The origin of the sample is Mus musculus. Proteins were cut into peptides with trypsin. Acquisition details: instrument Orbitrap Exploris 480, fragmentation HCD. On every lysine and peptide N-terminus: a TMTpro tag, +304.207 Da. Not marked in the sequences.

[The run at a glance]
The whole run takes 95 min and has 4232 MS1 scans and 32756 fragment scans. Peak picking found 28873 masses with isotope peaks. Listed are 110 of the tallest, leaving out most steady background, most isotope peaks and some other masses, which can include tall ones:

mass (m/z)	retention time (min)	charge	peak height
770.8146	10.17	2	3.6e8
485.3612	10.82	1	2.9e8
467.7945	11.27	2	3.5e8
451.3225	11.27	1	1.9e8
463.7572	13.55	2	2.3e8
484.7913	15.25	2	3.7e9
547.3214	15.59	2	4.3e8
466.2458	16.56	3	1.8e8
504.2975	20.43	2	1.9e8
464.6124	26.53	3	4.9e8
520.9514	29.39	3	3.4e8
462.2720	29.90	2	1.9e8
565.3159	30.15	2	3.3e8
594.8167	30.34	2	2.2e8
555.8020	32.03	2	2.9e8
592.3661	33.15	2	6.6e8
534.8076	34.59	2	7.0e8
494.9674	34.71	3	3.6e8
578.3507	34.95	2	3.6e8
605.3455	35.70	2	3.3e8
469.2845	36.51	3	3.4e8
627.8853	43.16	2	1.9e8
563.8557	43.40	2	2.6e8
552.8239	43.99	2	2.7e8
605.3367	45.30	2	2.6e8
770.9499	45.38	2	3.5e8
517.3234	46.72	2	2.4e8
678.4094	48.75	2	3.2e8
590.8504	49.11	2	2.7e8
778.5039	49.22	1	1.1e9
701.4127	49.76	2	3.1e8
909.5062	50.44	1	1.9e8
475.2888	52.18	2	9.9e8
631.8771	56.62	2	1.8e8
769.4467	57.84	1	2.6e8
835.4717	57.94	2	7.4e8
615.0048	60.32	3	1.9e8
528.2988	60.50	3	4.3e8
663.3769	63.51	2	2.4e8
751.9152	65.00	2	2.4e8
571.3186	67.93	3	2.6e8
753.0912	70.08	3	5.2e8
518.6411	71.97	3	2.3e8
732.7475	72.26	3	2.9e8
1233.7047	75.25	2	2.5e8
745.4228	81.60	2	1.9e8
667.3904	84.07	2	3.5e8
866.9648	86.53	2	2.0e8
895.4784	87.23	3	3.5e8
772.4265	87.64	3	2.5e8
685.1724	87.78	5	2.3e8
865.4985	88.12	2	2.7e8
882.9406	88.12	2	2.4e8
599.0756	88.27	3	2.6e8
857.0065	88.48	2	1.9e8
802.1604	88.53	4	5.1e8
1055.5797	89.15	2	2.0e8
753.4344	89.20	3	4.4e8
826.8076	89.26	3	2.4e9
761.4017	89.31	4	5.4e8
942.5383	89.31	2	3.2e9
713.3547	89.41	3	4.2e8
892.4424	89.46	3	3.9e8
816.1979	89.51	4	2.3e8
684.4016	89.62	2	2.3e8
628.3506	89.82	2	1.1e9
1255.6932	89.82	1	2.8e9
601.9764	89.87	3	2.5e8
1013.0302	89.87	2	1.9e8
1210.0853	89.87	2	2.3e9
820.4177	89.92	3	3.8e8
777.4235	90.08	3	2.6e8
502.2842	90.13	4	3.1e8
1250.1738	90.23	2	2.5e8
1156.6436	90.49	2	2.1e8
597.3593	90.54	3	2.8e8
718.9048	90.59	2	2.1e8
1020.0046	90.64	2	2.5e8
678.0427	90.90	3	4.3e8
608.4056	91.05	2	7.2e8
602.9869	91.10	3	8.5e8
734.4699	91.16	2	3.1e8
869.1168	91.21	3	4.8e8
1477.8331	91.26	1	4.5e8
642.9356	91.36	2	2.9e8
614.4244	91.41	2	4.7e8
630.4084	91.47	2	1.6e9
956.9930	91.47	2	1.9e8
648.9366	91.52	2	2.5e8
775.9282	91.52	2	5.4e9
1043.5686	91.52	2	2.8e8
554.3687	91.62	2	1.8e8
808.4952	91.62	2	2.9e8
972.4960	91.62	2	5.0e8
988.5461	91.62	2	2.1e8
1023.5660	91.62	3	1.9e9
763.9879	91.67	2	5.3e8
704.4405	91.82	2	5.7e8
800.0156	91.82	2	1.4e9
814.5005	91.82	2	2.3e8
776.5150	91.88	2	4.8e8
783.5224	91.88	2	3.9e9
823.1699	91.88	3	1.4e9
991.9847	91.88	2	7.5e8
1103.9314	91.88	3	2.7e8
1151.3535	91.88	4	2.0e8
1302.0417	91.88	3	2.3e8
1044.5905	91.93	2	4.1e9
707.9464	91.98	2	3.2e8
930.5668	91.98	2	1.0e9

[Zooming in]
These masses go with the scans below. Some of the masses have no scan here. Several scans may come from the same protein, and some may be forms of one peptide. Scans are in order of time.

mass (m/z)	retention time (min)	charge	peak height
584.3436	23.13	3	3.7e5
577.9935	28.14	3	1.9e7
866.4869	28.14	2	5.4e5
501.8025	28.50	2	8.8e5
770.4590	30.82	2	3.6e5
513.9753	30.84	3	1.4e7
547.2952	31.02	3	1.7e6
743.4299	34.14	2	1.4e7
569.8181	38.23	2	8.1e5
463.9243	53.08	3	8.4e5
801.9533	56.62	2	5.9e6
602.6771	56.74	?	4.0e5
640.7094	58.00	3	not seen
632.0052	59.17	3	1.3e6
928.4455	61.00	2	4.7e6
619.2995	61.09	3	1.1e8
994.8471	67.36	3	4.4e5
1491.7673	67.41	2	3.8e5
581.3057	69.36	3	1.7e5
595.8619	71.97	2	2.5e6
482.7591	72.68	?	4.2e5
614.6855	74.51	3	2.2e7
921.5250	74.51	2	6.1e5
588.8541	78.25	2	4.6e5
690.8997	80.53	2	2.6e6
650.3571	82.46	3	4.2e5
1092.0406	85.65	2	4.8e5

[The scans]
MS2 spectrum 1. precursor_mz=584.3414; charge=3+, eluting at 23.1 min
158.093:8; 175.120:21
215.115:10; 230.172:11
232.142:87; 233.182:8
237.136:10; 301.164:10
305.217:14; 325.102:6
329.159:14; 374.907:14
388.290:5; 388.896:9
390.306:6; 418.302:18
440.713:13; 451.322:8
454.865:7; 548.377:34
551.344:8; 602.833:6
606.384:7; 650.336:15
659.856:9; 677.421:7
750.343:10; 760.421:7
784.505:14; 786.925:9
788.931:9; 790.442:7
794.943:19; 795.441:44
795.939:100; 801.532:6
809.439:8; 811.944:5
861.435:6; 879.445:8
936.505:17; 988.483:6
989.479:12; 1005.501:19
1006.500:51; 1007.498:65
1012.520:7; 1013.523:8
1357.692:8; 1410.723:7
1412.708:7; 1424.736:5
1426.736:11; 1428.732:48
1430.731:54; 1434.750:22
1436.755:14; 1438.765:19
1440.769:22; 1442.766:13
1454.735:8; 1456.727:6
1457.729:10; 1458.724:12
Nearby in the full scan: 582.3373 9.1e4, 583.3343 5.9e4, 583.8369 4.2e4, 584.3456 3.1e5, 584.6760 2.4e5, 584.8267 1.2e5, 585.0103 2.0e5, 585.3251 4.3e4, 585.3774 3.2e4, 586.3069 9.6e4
Peak identities:
ion	m/z
y1 +K	451.32
y2 +P	548.38
y4 +PR	801.53
y7++ +QTA	551.34
b3 +SEE	650.34
b5 +QT	879.45
y4-NH3	784.51
b5-H2O	861.44
tag ion	305.22
Leading candidate: SEEQTAPRPK
Match confidence: highly likely, 90%
Probable co-eluting peptide: ISTASGDGR/2 at m/z 584.32, with y1 175.12, y2 232.14, b3 606.38, b4 677.42, y8 750.34, b7 936.51

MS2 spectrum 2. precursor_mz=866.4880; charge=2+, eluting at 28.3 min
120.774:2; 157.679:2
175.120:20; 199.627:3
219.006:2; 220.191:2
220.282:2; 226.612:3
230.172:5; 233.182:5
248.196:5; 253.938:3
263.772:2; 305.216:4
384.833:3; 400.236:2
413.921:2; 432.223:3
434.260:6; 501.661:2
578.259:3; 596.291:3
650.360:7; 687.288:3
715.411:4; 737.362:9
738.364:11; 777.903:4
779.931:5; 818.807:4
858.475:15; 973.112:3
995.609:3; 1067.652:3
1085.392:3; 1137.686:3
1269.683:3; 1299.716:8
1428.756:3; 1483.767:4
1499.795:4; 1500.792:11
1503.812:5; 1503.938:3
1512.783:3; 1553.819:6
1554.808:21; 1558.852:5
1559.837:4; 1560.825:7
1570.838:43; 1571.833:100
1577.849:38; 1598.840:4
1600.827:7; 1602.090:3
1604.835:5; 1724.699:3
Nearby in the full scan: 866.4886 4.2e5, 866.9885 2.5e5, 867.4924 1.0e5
Peak identities:
ion	m/z
y1 +R	175.12
y3 +QE	432.22
y6 +AAY	737.36
b1 +E	434.26
b3 +KE	995.61
b5 +AA	1137.69
y4-NH3	578.26
tag ion	305.22
Leading candidate: EKEAAYQER
Match confidence: highly likely, 90%

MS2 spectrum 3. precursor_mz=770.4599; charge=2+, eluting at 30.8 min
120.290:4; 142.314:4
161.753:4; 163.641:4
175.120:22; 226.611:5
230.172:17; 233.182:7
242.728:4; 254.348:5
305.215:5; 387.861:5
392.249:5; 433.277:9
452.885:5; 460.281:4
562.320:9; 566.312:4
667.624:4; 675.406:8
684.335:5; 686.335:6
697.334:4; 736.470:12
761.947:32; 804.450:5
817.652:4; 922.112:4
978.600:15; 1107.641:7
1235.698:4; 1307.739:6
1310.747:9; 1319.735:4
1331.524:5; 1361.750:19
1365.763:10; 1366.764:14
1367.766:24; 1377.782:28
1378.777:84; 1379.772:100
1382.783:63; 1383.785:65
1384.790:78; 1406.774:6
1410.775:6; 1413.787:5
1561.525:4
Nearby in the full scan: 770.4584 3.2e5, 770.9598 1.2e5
Peak identities:
ion	m/z
y1 +R	175.12
y3 +KE	736.47
y5 +IE	978.60
y6 +E	1107.64
b1 +Q	433.28
b2 +E	562.32
b3 +I	675.41
b4 +E	804.45
p-NH3++	761.95
tag ion	305.22
Leading candidate: QEIEKER
Match confidence: about even, 55%
Could also be: QELEKER (less likely, 35%)

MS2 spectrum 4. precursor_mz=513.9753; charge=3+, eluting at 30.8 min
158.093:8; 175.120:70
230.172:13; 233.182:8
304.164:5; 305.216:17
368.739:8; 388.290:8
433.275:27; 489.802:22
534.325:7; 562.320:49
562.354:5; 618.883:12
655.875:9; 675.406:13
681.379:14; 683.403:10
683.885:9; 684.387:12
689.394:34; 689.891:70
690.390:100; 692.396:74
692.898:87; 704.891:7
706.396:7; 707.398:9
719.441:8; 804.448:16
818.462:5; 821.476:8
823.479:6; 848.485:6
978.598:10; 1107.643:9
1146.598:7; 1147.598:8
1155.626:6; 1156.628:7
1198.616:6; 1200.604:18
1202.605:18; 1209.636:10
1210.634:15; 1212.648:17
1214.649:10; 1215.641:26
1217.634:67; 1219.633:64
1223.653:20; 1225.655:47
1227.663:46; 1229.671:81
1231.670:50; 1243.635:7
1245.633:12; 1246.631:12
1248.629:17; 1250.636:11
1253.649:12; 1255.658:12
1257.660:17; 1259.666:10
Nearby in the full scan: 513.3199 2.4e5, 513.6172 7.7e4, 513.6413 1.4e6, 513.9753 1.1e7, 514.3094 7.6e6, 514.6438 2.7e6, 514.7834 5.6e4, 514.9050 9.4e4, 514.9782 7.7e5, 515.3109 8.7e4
Peak identities:
ion	m/z
y1 +R	175.12
y2 +E	304.16
y3++ +K	368.74
y5 +IE	978.60
y5++	489.80
y6 +E	1107.64
b1 +Q	433.28
b2 +E	562.32
b3 +I	675.41
b4 +E	804.45
b5++ +K	618.88
b6++ +E	683.40
y1-NH3	158.09
y3-NH3	719.44
y4-NH3	848.49
a2	534.33
tag ion	305.22
Leading candidate: QEIEKER
Match confidence: about even, 60%
Could also be: QELEKER (about even, 40%)

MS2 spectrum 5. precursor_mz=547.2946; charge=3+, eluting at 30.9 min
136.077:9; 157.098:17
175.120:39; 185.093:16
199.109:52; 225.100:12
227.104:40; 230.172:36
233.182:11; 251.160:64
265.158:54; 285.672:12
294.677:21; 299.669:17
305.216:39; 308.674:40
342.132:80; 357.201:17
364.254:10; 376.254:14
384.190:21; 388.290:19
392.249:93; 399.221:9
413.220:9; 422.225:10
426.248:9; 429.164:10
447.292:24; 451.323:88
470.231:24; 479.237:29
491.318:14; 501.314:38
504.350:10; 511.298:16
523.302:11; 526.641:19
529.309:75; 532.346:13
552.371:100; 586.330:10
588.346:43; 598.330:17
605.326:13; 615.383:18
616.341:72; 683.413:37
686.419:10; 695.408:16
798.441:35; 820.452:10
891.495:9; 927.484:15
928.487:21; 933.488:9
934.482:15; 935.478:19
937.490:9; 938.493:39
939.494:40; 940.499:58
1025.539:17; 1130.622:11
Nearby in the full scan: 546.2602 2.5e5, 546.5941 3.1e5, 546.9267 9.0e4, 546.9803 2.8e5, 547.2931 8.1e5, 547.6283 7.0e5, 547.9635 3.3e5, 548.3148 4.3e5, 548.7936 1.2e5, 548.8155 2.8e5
Peak identities:
ion	m/z
y1 +K	451.32
y2 +T	552.37
y3 +M	683.41
y4 +D	798.44
y5 +E	927.48
b1 +S	392.25
b2 +H	529.31
b2++	265.16
b3 +S	616.34
b3++	308.67
b4++ +P	357.20
b6++ +ED	479.24
b2-H2O	511.30
b3-H2O	598.33
b3-H2O++	299.67
b6-H2O++	470.23
a1	364.25
a2	501.31
a3	588.35
int(SP-CO)	157.10
int(SP)	185.09
int(PE-CO)	199.11
int(HS)	225.10
int(PE)	227.10
int(PED)	342.13
int(SPED)	429.16
tag ion	305.22
Leading candidate: SHSPEDMTK
Match confidence: almost certain, 99%

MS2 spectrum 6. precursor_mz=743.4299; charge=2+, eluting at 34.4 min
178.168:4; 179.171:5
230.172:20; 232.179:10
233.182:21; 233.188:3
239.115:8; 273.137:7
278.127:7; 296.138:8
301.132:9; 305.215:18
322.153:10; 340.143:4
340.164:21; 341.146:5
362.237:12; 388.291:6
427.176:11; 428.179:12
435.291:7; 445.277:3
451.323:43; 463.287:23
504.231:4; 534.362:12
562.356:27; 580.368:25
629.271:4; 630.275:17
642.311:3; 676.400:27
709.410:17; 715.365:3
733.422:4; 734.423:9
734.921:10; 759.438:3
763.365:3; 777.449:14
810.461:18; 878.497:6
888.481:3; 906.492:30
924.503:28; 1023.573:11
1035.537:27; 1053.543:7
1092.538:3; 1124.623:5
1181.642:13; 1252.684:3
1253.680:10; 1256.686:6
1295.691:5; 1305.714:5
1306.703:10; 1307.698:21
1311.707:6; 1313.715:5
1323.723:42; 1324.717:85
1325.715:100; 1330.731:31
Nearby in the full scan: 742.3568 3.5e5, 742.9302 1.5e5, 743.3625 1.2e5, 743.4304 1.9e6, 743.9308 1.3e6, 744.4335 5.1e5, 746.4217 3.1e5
Peak identities:
ion	m/z
y1 +K	451.32
y2 +E	580.37
y3 +E	709.41
y4 +T	810.46
y5 +N	924.50
y6 +V	1023.57
y7 +T	1124.62
b1 +G	362.24
b2 +T	463.29
b3 +V	562.36
b4 +N	676.40
b5 +T	777.45
b6 +E	906.49
b7 +E	1035.54
b2-H2O	445.28
b5-H2O	759.44
b6-H2O	888.48
a2	435.29
a3	534.36
a6	878.50
p-H2O++	734.42
p-NH3++	734.92
tag ion	305.22
Leading candidate: GTVNTEEK
Match confidence: almost certain, 99%

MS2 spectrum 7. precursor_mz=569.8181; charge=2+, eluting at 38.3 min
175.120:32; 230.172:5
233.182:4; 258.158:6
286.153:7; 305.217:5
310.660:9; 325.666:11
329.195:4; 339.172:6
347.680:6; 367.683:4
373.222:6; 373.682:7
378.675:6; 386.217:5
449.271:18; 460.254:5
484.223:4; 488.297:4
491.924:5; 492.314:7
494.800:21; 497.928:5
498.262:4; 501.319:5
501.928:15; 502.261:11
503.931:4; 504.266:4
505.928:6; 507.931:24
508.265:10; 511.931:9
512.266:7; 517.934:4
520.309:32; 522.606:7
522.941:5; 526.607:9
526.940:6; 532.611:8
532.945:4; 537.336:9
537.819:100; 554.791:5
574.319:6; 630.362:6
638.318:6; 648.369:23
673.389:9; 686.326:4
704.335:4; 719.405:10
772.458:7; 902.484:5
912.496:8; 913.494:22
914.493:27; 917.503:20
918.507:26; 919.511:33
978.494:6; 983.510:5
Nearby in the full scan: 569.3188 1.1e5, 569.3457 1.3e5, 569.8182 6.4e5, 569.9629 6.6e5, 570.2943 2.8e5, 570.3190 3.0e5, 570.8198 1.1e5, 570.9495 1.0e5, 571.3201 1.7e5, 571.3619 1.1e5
Peak identities:
ion	m/z
y1 +R	175.12
y4 +VVQ	501.32
y5 +E	630.36
b3 +GM[Oxidation]E	638.32
y2-NH3	286.15
b3-CH4SO	574.32
b4-CH4SO	673.39
p-CH4SO++	537.82
tag ion	305.22
Leading candidate: GM[Oxidation]EVVQR
Match confidence: highly likely, 90%

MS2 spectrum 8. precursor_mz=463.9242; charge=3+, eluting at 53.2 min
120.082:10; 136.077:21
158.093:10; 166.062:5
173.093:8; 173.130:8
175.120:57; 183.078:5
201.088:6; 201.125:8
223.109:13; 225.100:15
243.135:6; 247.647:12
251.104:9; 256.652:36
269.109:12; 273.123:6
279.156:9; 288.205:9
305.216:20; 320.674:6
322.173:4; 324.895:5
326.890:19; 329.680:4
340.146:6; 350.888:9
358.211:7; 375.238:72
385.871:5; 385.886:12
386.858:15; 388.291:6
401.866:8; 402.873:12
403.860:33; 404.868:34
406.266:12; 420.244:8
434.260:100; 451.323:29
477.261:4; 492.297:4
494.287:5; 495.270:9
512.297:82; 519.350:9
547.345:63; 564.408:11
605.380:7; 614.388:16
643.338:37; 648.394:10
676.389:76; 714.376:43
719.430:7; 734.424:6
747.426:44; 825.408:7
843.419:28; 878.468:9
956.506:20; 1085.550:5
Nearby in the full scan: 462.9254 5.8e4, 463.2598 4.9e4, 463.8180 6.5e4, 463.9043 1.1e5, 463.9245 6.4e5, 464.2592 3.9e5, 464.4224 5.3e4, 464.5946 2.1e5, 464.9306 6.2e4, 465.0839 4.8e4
Peak identities:
ion	m/z
y1 +R	175.12
y2 +L	288.21
y3 +S	375.24
y4 +H	512.30
y4++	256.65
y5 +M	643.34
y5++	322.17
y6 +A	714.38
y7 +E	843.42
y8 +I	956.51
b1 +E	434.26
b2 +I	547.35
b3 +E	676.39
b4 +A	747.43
b5 +M	878.47
y1-NH3	158.09
y3-NH3	358.21
y4-H2O	494.29
y4-NH3	495.27
y4-H2O++	247.65
y7-H2O	825.41
a1	406.27
a2	519.35
a3	648.39
a4	719.43
int(EA-CO)	173.09
int(SL-CO)	173.13
int(EA-H2O)	183.08
int(EA)	201.09
int(SL)	201.13
int(HS)	225.10
int(IE)	243.14
int(MH)	269.11
int(AMH)	340.15
tag ion	305.22
Leading candidate: EIEAMHSLR
Match confidence: almost certain, 99%

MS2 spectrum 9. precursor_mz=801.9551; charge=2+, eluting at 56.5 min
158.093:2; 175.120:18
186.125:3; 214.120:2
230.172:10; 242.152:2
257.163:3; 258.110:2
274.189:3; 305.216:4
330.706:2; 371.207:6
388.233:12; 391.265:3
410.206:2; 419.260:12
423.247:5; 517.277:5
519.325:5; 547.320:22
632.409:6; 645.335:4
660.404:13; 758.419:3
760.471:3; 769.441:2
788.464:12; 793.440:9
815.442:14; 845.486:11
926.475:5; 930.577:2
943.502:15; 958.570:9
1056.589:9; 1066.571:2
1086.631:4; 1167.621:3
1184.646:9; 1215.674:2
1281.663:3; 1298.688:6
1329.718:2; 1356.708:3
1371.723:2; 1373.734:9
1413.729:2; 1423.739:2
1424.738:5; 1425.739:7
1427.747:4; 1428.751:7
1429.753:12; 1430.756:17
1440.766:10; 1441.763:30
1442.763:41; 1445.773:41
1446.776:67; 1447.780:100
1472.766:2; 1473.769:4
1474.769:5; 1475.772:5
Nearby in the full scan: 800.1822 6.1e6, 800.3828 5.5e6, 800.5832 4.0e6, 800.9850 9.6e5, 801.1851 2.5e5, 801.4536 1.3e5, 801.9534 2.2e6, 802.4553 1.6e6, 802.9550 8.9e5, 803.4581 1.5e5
Peak identities:
ion	m/z
y1 +R	175.12
y2 +V	274.19
y3 +N	388.23
y4 +E	517.28
y5 +Q	645.34
y6 +L	758.42
y7 +G	815.44
y8 +Q	943.50
y9 +I	1056.59
y10 +Q	1184.65
b1 +N	419.26
b2 +Q	547.32
b3 +I	660.40
b4 +Q	788.46
b5 +G	845.49
b6 +L	958.57
b7 +Q	1086.63
b8 +E	1215.67
b9 +N	1329.72
y1-NH3	158.09
y2-NH3	257.16
y3-NH3	371.21
y8-NH3	926.48
y10-NH3	1167.62
a1	391.27
a2	519.33
a3	632.41
a4	760.47
a6	930.58
p-NH3++	793.44
tag ion	305.22
Leading candidate: NQIQGLQENVR
Match confidence: almost certain, 99%

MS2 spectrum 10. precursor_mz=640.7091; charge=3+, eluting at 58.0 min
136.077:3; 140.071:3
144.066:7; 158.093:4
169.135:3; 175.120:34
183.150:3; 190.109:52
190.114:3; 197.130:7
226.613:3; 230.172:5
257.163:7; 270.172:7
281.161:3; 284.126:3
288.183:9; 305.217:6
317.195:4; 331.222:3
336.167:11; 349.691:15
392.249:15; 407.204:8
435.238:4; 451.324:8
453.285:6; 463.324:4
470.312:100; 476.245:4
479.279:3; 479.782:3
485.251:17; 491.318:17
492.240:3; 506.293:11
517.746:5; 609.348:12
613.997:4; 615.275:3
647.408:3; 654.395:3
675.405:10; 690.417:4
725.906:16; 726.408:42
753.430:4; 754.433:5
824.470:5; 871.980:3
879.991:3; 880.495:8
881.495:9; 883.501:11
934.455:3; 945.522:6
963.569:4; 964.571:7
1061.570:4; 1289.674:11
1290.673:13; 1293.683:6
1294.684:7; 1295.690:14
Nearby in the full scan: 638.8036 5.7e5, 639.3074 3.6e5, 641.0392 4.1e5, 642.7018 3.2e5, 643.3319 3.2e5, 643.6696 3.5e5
Peak identities:
ion	m/z
y1 +R	175.12
y4 +PVV	470.31
y7 +PAD	753.43
y9 +PL	963.57
b1 +S	392.25
b2 +N	506.29
b6++	479.28
b11++	725.91
y1-NH3	158.09
y2-NH3	257.16
y4-NH3	453.29
int(PAD)	284.13
tag ion	305.22
b6++ isotope	479.78
Leading candidate: SNPPTRPLPADPVVR
Match confidence: highly likely, 90%

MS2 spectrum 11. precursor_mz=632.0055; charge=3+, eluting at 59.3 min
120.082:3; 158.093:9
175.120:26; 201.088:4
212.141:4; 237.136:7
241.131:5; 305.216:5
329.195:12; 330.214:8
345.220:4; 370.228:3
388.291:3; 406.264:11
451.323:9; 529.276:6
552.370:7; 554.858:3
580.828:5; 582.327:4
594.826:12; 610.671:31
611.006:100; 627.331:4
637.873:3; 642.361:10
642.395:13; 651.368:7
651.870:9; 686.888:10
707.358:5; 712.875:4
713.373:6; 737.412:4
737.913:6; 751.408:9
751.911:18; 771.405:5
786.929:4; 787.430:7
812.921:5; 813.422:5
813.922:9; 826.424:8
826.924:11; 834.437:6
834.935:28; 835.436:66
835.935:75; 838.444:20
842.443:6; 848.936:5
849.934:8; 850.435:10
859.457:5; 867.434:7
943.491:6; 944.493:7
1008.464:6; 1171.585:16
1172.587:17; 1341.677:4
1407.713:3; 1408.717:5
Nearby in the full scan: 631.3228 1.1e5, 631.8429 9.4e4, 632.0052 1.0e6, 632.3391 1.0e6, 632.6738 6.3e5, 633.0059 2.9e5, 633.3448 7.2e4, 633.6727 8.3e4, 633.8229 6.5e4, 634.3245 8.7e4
Peak identities:
ion	m/z
y1 +R	175.12
b1 +T	406.26
b3++ +PR	330.21
b8++	594.83
b9++ +L	651.37
b10++ +A	686.89
b11++ +E	751.41
b12++ +A	786.93
y1-NH3	158.09
y3-CH4SO	329.20
y5-CH4SO	529.28
y7-CH4SO	771.41
y8-CH4SO	842.44
y9-CH4SO	943.49
y11-CH4SO	1171.59
b3-NH3	642.40
b4-NH3++	370.23
b9-H2O++	642.36
p-CH4SO+++	610.67
tag ion	305.22
b9++ isotope	651.87
b12++ isotope	787.43
y9-CH4SO isotope	944.49
y11-CH4SO isotope	1172.59
Leading candidate: TPRPMTAELAEAM[Oxidation]R
Match confidence: almost certain, 99%

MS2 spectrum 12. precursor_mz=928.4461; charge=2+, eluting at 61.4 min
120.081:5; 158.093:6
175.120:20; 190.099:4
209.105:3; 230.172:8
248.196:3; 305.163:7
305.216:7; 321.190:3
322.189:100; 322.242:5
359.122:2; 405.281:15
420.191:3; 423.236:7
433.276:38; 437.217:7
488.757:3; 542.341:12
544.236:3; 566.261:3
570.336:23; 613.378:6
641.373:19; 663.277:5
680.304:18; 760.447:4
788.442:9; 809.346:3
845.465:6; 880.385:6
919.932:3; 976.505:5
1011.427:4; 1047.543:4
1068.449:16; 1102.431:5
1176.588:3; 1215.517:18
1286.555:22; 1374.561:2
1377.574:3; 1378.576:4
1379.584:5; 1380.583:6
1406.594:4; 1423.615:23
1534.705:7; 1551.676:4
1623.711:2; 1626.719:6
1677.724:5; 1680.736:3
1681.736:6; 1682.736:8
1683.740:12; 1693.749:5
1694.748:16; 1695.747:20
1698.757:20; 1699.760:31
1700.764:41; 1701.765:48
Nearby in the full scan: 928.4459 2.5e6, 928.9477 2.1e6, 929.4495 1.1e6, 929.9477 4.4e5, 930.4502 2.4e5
Peak identities:
ion	m/z
y1 +R	175.12
y2 +F	322.19
y3 +D	437.22
y4 +E	566.26
y5 +N	680.30
y6 +E	809.35
y7 +A	880.39
y8 +M	1011.43
y9 +G	1068.45
y10 +F	1215.52
y11 +A	1286.56
y12 +H	1423.62
b1 +Q	433.28
b2 +H	570.34
b3 +A	641.37
b4 +F	788.44
b5 +G	845.47
b6 +M	976.51
b6++	488.76
b7 +A	1047.54
b8 +E	1176.59
b11 +NED	1534.71
y1-NH3	158.09
y2-NH3	305.16
y3-NH3	420.19
y5-NH3	663.28
y12-NH3	1406.59
a1	405.28
a2	542.34
a3	613.38
a4	760.45
p-NH3++	919.93
int(HA)	209.11
int(NED)	359.12
imm(F)	120.08
tag ion	305.22
Leading candidate: QHAFGMAENEDFR
Match confidence: almost certain, 99%

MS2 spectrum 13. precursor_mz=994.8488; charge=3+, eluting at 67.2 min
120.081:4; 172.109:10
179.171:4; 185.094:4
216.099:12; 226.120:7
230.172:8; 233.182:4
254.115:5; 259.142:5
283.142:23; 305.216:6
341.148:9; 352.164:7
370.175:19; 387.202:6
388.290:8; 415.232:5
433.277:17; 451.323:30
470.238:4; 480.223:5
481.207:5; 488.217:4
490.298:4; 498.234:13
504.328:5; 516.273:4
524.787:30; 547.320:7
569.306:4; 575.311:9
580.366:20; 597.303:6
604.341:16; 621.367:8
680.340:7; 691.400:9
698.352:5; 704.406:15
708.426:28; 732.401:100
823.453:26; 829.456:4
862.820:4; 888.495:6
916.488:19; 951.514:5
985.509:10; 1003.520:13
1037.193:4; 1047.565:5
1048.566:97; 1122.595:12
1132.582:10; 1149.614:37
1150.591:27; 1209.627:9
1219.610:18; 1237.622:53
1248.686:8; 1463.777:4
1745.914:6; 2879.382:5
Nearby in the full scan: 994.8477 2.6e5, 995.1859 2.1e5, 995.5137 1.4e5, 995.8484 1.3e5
Peak identities:
ion	m/z
y1 +K	451.32
y2 +E	580.37
y3 +Q	708.43
y4 +D	823.45
y5 +Q	951.51
y6 +P	1048.57
y6++	524.79
y7 +T	1149.61
y7++	575.31
y8 +V	1248.69
y10 +SQ	1463.78
y13 +PGQ	1745.91
b1 +Q	433.28
b2 +G	490.30
b3 +G	547.32
b4 +G	604.34
b5 +Q	732.40
b6 +P	829.46
b7 +S	916.49
b8 +S	1003.52
b9 +F	1150.59
b10 +S	1237.62
y3-NH3	691.40
y6-NH3++	516.27
b8-H2O	985.51
b9-H2O	1132.58
b10-H2O	1219.61
a5	704.41
a7	888.50
a9	1122.60
a10	1209.63
int(PS)	185.09
int(QS)	216.10
int(QP)	226.12
int(GQP)	283.14
int(PQD)	341.15
int(GQPS)	370.18
int(PGQSQ)	498.23
int(PGQSQV)	597.30
imm(F)	120.08
tag ion	305.22
Leading candidate: QGGGQPSSFSPGQSQVTPQDQEK
Match confidence: almost certain, 99%

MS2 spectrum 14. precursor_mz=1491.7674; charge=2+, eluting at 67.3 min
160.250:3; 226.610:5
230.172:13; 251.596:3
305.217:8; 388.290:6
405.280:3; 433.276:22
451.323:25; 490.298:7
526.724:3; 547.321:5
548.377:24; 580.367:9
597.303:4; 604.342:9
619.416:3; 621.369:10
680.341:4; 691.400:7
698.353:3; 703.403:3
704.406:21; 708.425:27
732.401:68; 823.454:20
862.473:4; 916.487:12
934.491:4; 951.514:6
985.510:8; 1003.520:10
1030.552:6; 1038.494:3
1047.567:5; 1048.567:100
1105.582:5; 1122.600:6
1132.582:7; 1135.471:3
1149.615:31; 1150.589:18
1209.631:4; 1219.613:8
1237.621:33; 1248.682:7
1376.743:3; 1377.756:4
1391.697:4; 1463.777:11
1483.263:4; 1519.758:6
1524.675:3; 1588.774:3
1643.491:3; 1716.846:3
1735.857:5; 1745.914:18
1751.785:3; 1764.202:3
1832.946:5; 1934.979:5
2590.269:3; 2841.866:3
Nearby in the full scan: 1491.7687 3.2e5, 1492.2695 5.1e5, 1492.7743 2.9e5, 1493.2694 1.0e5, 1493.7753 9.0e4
Same neutral mass as scan 13, in a different charge state and at about the same time. Shared peaks include scan 13's y3, y4, y5, y6, y7, y8, y10 and y13.
Peak identities:
ion	m/z
y1 +K	451.32
y2 +E	580.37
y3 +Q	708.43
y4 +D	823.45
y5 +Q	951.51
y6 +P	1048.57
y7 +T	1149.62
y8 +V	1248.68
y9 +Q	1376.74
y10 +S	1463.78
y13 +PGQ	1745.91
y14 +S	1832.95
b1 +Q	433.28
b2 +G	490.30
b3 +G	547.32
b4 +G	604.34
b5 +Q	732.40
b7 +PS	916.49
b8 +S	1003.52
b9 +F	1150.59
b10 +S	1237.62
b12 +PG	1391.70
b13 +Q	1519.76
b17	1934.98
y3-NH3	691.40
y5-NH3	934.49
y6-H2O	1030.55
b8-H2O	985.51
b9-H2O	1132.58
b10-H2O	1219.61
b14-H2O	1588.77
b15-H2O	1716.85
a1	405.28
a5	704.41
a9	1122.60
a10	1209.63
p-NH3++	1483.26
int(PGQSQV)	597.30
tag ion	305.22
y9 isotope	1377.76
Leading candidate: QGGGQPSSFSPGQSQVTPQDQEK
Match confidence: almost certain, 99%

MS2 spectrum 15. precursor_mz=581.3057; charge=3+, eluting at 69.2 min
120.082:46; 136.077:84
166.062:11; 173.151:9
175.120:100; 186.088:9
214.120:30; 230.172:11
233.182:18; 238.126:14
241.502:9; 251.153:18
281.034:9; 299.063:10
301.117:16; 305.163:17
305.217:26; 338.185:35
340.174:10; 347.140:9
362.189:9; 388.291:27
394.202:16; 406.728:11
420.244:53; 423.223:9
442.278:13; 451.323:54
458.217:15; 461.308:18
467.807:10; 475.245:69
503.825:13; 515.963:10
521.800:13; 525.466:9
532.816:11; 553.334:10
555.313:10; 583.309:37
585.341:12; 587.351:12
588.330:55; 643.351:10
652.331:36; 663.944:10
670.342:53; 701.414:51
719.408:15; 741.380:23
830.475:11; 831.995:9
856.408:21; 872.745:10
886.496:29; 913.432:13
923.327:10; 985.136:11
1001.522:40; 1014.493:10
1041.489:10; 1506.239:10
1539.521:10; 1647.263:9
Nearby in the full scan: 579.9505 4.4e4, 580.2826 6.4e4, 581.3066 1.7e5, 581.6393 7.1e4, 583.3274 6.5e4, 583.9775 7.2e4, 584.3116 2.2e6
Peak identities:
ion	m/z
y1 +R	175.12
y2 +Y	338.19
y3 +H	475.25
y3++	238.13
y4 +L	588.33
y5 +L	701.41
y7 +GQ	886.50
y8 +D	1001.52
b1 +D	420.24
b2 +Y	583.31
b3 +S	670.34
b4 +A	741.38
b5 +D	856.41
b6 +G	913.43
b7 +Q	1041.49
y3-NH3	458.22
y6-NH3++	406.73
b3-H2O	652.33
a2	555.31
int(GQ)	186.09
int(LH)	251.15
int(DGQ)	301.12
imm(Y)	136.08
tag ion	305.22
Leading candidate: DYSADGQLLHYR
Match confidence: almost certain, 99%

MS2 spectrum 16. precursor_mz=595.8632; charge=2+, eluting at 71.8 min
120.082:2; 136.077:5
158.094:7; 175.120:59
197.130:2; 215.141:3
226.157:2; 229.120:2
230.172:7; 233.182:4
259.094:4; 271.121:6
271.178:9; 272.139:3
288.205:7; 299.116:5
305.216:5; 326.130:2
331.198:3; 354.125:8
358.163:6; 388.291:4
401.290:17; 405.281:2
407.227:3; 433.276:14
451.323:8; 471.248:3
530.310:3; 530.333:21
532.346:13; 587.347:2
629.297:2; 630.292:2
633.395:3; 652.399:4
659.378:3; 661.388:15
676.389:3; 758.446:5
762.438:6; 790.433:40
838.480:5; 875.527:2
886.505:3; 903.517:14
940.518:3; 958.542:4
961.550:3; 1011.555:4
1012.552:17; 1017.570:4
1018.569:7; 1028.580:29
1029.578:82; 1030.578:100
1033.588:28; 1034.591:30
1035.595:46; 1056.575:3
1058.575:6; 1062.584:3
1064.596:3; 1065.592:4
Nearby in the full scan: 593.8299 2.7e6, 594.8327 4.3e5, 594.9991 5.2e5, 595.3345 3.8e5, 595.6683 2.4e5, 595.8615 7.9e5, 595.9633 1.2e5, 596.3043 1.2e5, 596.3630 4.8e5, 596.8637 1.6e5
Peak identities:
ion	m/z
y1 +R	175.12
y2 +L	288.21
y3 +I	401.29
y4 +E	530.33
y5 +E	659.38
y6 +V	758.45
b1 +Q	433.28
b2 +V	532.35
b3 +E	661.39
b4 +E	790.43
b5 +I	903.52
y1-NH3	158.09
y2-NH3	271.18
a1	405.28
a3	633.40
a4	762.44
a5	875.53
p-NH3++	587.35
int(VEE)	358.16
int(VEEI)	471.25
tag ion	305.22
Leading candidate: QVEEILR
Match confidence: almost certain, 99%

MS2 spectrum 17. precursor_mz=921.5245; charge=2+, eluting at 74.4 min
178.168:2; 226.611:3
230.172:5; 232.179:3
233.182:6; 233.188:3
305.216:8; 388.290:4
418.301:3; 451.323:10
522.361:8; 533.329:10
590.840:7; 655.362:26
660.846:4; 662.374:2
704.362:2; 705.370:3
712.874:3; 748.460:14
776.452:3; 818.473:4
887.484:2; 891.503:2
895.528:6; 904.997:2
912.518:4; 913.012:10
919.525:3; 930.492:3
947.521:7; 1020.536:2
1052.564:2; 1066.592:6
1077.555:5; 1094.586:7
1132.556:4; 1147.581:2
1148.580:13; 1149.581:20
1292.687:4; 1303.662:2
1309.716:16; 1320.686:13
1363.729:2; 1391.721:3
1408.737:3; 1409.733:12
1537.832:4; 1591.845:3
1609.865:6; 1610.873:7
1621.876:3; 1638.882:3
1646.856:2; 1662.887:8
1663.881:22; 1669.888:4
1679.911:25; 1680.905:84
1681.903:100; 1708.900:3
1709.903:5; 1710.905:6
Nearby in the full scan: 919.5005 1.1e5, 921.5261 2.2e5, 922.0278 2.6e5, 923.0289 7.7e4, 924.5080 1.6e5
Peak identities:
ion	m/z
y1 +K	451.32
y2 +A	522.36
y4 +PE	748.46
y5 +F	895.53
y7++ +RE	590.84
y8 +E	1309.72
y8++	655.36
y9++ +D	712.87
b1 +L	418.30
b2 +D	533.33
b3 +E	662.37
b4 +R	818.47
b5 +E	947.52
b6 +F	1094.59
b8 +PE	1320.69
b8++	660.85
b9 +A	1391.72
y8-NH3	1292.69
y9-NH3++	704.36
b5-NH3	930.49
b6-NH3	1077.56
b8-NH3	1303.66
a5	919.53
a6	1066.59
a9	1363.73
p-H2O++	912.52
p-NH3++	913.01
tag ion	305.22
Leading candidate: LDEREFPEAK
Match confidence: almost certain, 99%

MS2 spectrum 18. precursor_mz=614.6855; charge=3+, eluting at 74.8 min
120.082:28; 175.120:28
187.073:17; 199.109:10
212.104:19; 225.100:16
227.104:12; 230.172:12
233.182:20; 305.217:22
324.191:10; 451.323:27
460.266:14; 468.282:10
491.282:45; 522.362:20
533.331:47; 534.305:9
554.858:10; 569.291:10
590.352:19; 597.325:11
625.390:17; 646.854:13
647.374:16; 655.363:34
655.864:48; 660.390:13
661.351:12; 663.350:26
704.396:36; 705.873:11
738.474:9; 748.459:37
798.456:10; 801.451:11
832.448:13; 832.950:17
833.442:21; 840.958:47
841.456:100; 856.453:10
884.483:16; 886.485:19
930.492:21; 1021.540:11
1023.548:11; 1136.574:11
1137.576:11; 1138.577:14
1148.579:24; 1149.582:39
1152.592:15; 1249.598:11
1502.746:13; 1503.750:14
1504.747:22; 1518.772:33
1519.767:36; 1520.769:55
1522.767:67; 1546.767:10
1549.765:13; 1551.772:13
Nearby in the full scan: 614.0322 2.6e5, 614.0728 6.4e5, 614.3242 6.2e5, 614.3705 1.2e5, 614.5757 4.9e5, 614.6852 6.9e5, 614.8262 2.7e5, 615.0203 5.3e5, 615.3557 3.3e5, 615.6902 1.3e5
Same neutral mass as scan 17, at another charge and at about the same time. Recurring here: that scan's b2, y1, y2, y4 and y8++.
Peak identities:
ion	m/z
y1 +K	451.32
y2 +A	522.36
y4 +PE	748.46
y8++	655.36
b2 +LD	533.33
y8-NH3++	646.85
b4-NH3	801.45
b5-NH3	930.49
imm(F)	120.08
tag ion	305.22
y8++ isotope	655.86
Leading candidate: LDEREFPEAK
Match confidence: highly likely, 90%

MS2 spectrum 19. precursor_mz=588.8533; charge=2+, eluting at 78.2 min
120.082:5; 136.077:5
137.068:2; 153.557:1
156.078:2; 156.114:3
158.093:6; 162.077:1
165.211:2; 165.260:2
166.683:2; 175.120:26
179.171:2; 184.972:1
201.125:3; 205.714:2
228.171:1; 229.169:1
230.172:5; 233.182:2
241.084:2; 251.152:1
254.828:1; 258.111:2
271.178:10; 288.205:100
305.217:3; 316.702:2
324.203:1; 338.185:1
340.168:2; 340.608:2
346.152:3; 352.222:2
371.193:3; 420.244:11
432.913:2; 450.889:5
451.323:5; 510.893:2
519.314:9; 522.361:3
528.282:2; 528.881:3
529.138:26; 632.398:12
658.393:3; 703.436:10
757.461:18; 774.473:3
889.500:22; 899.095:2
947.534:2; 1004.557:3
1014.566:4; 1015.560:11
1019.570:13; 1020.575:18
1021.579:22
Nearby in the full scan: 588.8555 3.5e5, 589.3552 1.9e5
Peak identities:
ion	m/z
y1 +R	175.12
y2 +L	288.21
y6	658.39
y7 +V	757.46
b1 +D	420.24
b2 +V	519.31
b3 +L	632.40
b4 +A	703.44
b5 +A	774.47
b6 +D	889.50
y1-NH3	158.09
y2-NH3	271.18
y5-NH3	528.28
int(AAD)	258.11
int(LAAD)	371.19
tag ion	305.22
Leading candidate: DVLAADLR
Match confidence: highly likely, 90%

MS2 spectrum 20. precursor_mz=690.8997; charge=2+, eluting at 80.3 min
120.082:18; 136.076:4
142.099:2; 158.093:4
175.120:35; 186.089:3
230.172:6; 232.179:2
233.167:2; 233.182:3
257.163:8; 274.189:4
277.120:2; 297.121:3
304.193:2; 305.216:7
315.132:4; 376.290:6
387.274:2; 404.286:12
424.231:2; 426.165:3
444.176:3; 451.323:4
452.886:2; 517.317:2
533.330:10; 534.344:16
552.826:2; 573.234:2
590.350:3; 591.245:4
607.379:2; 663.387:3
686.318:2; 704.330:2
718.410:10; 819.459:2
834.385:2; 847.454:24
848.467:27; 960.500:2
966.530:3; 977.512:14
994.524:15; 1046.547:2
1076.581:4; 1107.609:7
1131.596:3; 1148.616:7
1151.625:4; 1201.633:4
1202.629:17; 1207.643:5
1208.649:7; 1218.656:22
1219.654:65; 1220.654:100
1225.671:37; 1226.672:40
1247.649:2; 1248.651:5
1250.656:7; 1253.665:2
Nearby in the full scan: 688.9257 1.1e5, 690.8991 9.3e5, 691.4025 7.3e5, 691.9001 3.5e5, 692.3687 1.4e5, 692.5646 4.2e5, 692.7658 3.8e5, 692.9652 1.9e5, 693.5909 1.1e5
Peak identities:
ion	m/z
y1 +R	175.12
y2 +V	274.19
y3 +I	387.27
y4 +F	534.34
y5 +E	663.39
y7 +GQ	848.47
y8 +E	977.51
b1 +V	404.29
b2 +E	533.33
b3 +G	590.35
b4 +Q	718.41
b5 +E	847.45
b6 +F	994.52
b7 +I	1107.61
y1-NH3	158.09
y2-NH3	257.16
y4-NH3	517.32
a1	376.29
a5	819.46
a6	966.53
int(EGQ-H2O)	297.12
int(EGQ)	315.13
int(EGQE)	444.18
imm(F)	120.08
tag ion	305.22
Leading candidate: VEGQEFIVR
Match confidence: almost certain, 99%

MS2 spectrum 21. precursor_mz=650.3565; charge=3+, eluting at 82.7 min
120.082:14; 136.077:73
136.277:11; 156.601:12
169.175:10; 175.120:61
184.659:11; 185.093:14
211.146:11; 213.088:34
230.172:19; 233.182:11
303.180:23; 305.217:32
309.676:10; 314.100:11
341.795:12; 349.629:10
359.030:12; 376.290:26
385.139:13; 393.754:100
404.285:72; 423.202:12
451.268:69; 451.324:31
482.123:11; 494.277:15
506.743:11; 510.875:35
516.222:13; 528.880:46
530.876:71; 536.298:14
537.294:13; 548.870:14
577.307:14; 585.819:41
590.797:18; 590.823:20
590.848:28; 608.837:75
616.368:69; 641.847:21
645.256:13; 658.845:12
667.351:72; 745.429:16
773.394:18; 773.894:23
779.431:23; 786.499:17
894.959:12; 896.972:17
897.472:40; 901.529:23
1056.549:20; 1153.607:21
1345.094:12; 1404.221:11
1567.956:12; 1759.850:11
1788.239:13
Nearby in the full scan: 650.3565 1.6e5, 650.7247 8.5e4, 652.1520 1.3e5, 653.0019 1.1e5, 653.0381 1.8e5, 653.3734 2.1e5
Peak identities:
ion	m/z
y1 +R	175.12
y7	786.50
y7++	393.75
y8 +D	901.53
y8++	451.27
y10++ +GD	537.29
y11++ +P	585.82
y12++ +Y	667.35
y14++ +PD	773.39
b1 +V	404.29
b3 +PD	616.37
b4 +Y	779.43
y10-NH3	1056.55
y11-NH3	1153.61
y11-NH3++	577.31
y12-NH3++	658.85
a1	376.29
int(PD-CO)	185.09
int(PD)	213.09
int(PGDD)	385.14
int(PDYPGD)	645.26
imm(Y)	136.08
tag ion	305.22
y14++ isotope	773.89
Leading candidate: VPDYPGDDGSVLVRR
Match confidence: almost certain, 99%

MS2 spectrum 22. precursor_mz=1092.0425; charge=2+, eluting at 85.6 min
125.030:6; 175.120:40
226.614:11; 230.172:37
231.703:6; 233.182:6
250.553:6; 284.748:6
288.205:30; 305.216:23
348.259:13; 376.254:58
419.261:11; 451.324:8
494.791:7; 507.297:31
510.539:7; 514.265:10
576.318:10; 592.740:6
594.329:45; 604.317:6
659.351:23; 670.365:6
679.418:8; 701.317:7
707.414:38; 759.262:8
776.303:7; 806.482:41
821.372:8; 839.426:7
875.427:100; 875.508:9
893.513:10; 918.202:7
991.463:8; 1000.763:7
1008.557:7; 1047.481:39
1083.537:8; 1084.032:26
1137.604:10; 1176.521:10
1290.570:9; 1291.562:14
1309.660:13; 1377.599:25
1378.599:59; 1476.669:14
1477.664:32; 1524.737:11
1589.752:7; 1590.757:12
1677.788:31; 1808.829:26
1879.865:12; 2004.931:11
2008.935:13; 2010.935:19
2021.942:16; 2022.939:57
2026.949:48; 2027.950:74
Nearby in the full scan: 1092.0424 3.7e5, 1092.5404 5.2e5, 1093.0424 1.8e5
Peak identities:
ion	m/z
y1 +R	175.12
y2 +I	288.21
y5 +QNE	659.35
y7 +SE	875.43
y9 +GD	1047.48
y10 +E	1176.52
y11 +N	1290.57
y12 +S	1377.60
y13 +V	1476.67
y14 +L	1589.75
b1 +A	376.25
b2 +M	507.30
b3 +S	594.33
b4 +L	707.41
b5 +V	806.48
b6 +S	893.51
b12	1524.74
y4-NH3	514.27
b3-H2O	576.32
b6-H2O	875.51
a1	348.26
a4	679.42
p-NH3++	1083.54
tag ion	305.22
y14 isotope	1590.76
Leading candidate: AMSLVSNEGDSEQNEIR
Match confidence: almost certain, 99%

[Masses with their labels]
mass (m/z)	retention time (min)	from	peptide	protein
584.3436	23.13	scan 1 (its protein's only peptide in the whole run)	SEEQTAPRPK	Nalf1 (rests on one peptide)
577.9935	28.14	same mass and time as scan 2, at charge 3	EKEAAYQER	Rbm25
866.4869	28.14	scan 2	EKEAAYQER	Rbm25
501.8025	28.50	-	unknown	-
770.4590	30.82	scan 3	QEIEKER (I or L uncertain)	Rbm25 (or a close relative)
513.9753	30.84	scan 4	QEIEKER (I or L uncertain)	Rbm25 (or a close relative)
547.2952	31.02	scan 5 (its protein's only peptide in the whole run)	SHSPEDMTK	Abhd13 (rests on one peptide)
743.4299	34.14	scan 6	GTVNTEEK	Rbm25
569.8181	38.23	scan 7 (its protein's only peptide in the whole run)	GM[Oxidation]EVVQR	Ppwd1 (rests on one peptide)
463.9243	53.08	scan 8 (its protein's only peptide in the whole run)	EIEAMHSLR	Kdm5a (rests on one peptide)
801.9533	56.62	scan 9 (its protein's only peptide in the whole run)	NQIQGLQENVR	Sgsm1 (rests on one peptide)
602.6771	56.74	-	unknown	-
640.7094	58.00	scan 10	SNPPTRPLPADPVVR	Adam15
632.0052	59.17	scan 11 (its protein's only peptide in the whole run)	TPRPMTAELAEAM[Oxidation]R	Cntnap1 (rests on one peptide)
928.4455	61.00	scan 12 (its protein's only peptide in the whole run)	QHAFGMAENEDFR	Syn2 (rests on one peptide)
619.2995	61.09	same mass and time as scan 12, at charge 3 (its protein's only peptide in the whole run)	QHAFGMAENEDFR	Syn2 (rests on one peptide)
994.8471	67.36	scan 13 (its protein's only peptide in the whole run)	QGGGQPSSFSPGQSQVTPQDQEK	Cstf2t (rests on one peptide)
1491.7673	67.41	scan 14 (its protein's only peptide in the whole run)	QGGGQPSSFSPGQSQVTPQDQEK	Cstf2t (rests on one peptide)
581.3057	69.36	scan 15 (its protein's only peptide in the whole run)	DYSADGQLLHYR	Arhgap39 (rests on one peptide)
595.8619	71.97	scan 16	QVEEILR	Myo10
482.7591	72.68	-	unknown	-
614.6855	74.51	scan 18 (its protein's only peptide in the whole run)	LDEREFPEAK	Gria3 (rests on one peptide)
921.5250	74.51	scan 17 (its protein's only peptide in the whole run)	LDEREFPEAK	Gria3 (rests on one peptide)
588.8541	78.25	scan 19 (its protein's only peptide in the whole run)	DVLAADLR	Parp16 (rests on one peptide)
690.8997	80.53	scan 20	VEGQEFIVR	Myo10
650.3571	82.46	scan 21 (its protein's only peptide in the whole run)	VPDYPGDDGSVLVRR	Ptgs1 (rests on one peptide)
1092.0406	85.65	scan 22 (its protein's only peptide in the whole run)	AMSLVSNEGDSEQNEIR	Itpr2 (rests on one peptide)

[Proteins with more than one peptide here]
- Scans 2, 3, 4 and 6: 3 peptides of RNA-binding protein 25 (Rbm25, B2RY56). These scans cover residues 302-308, 447-455 and 722-729 of its 838 residues. 1 of the peptides could also come from a close relative.
- Scans 16 and 20: 2 peptides of Unconventional myosin-X (Myo10, F8VQB6). These scans cover residues 885-891 and 1392-1400 of its 2062 residues.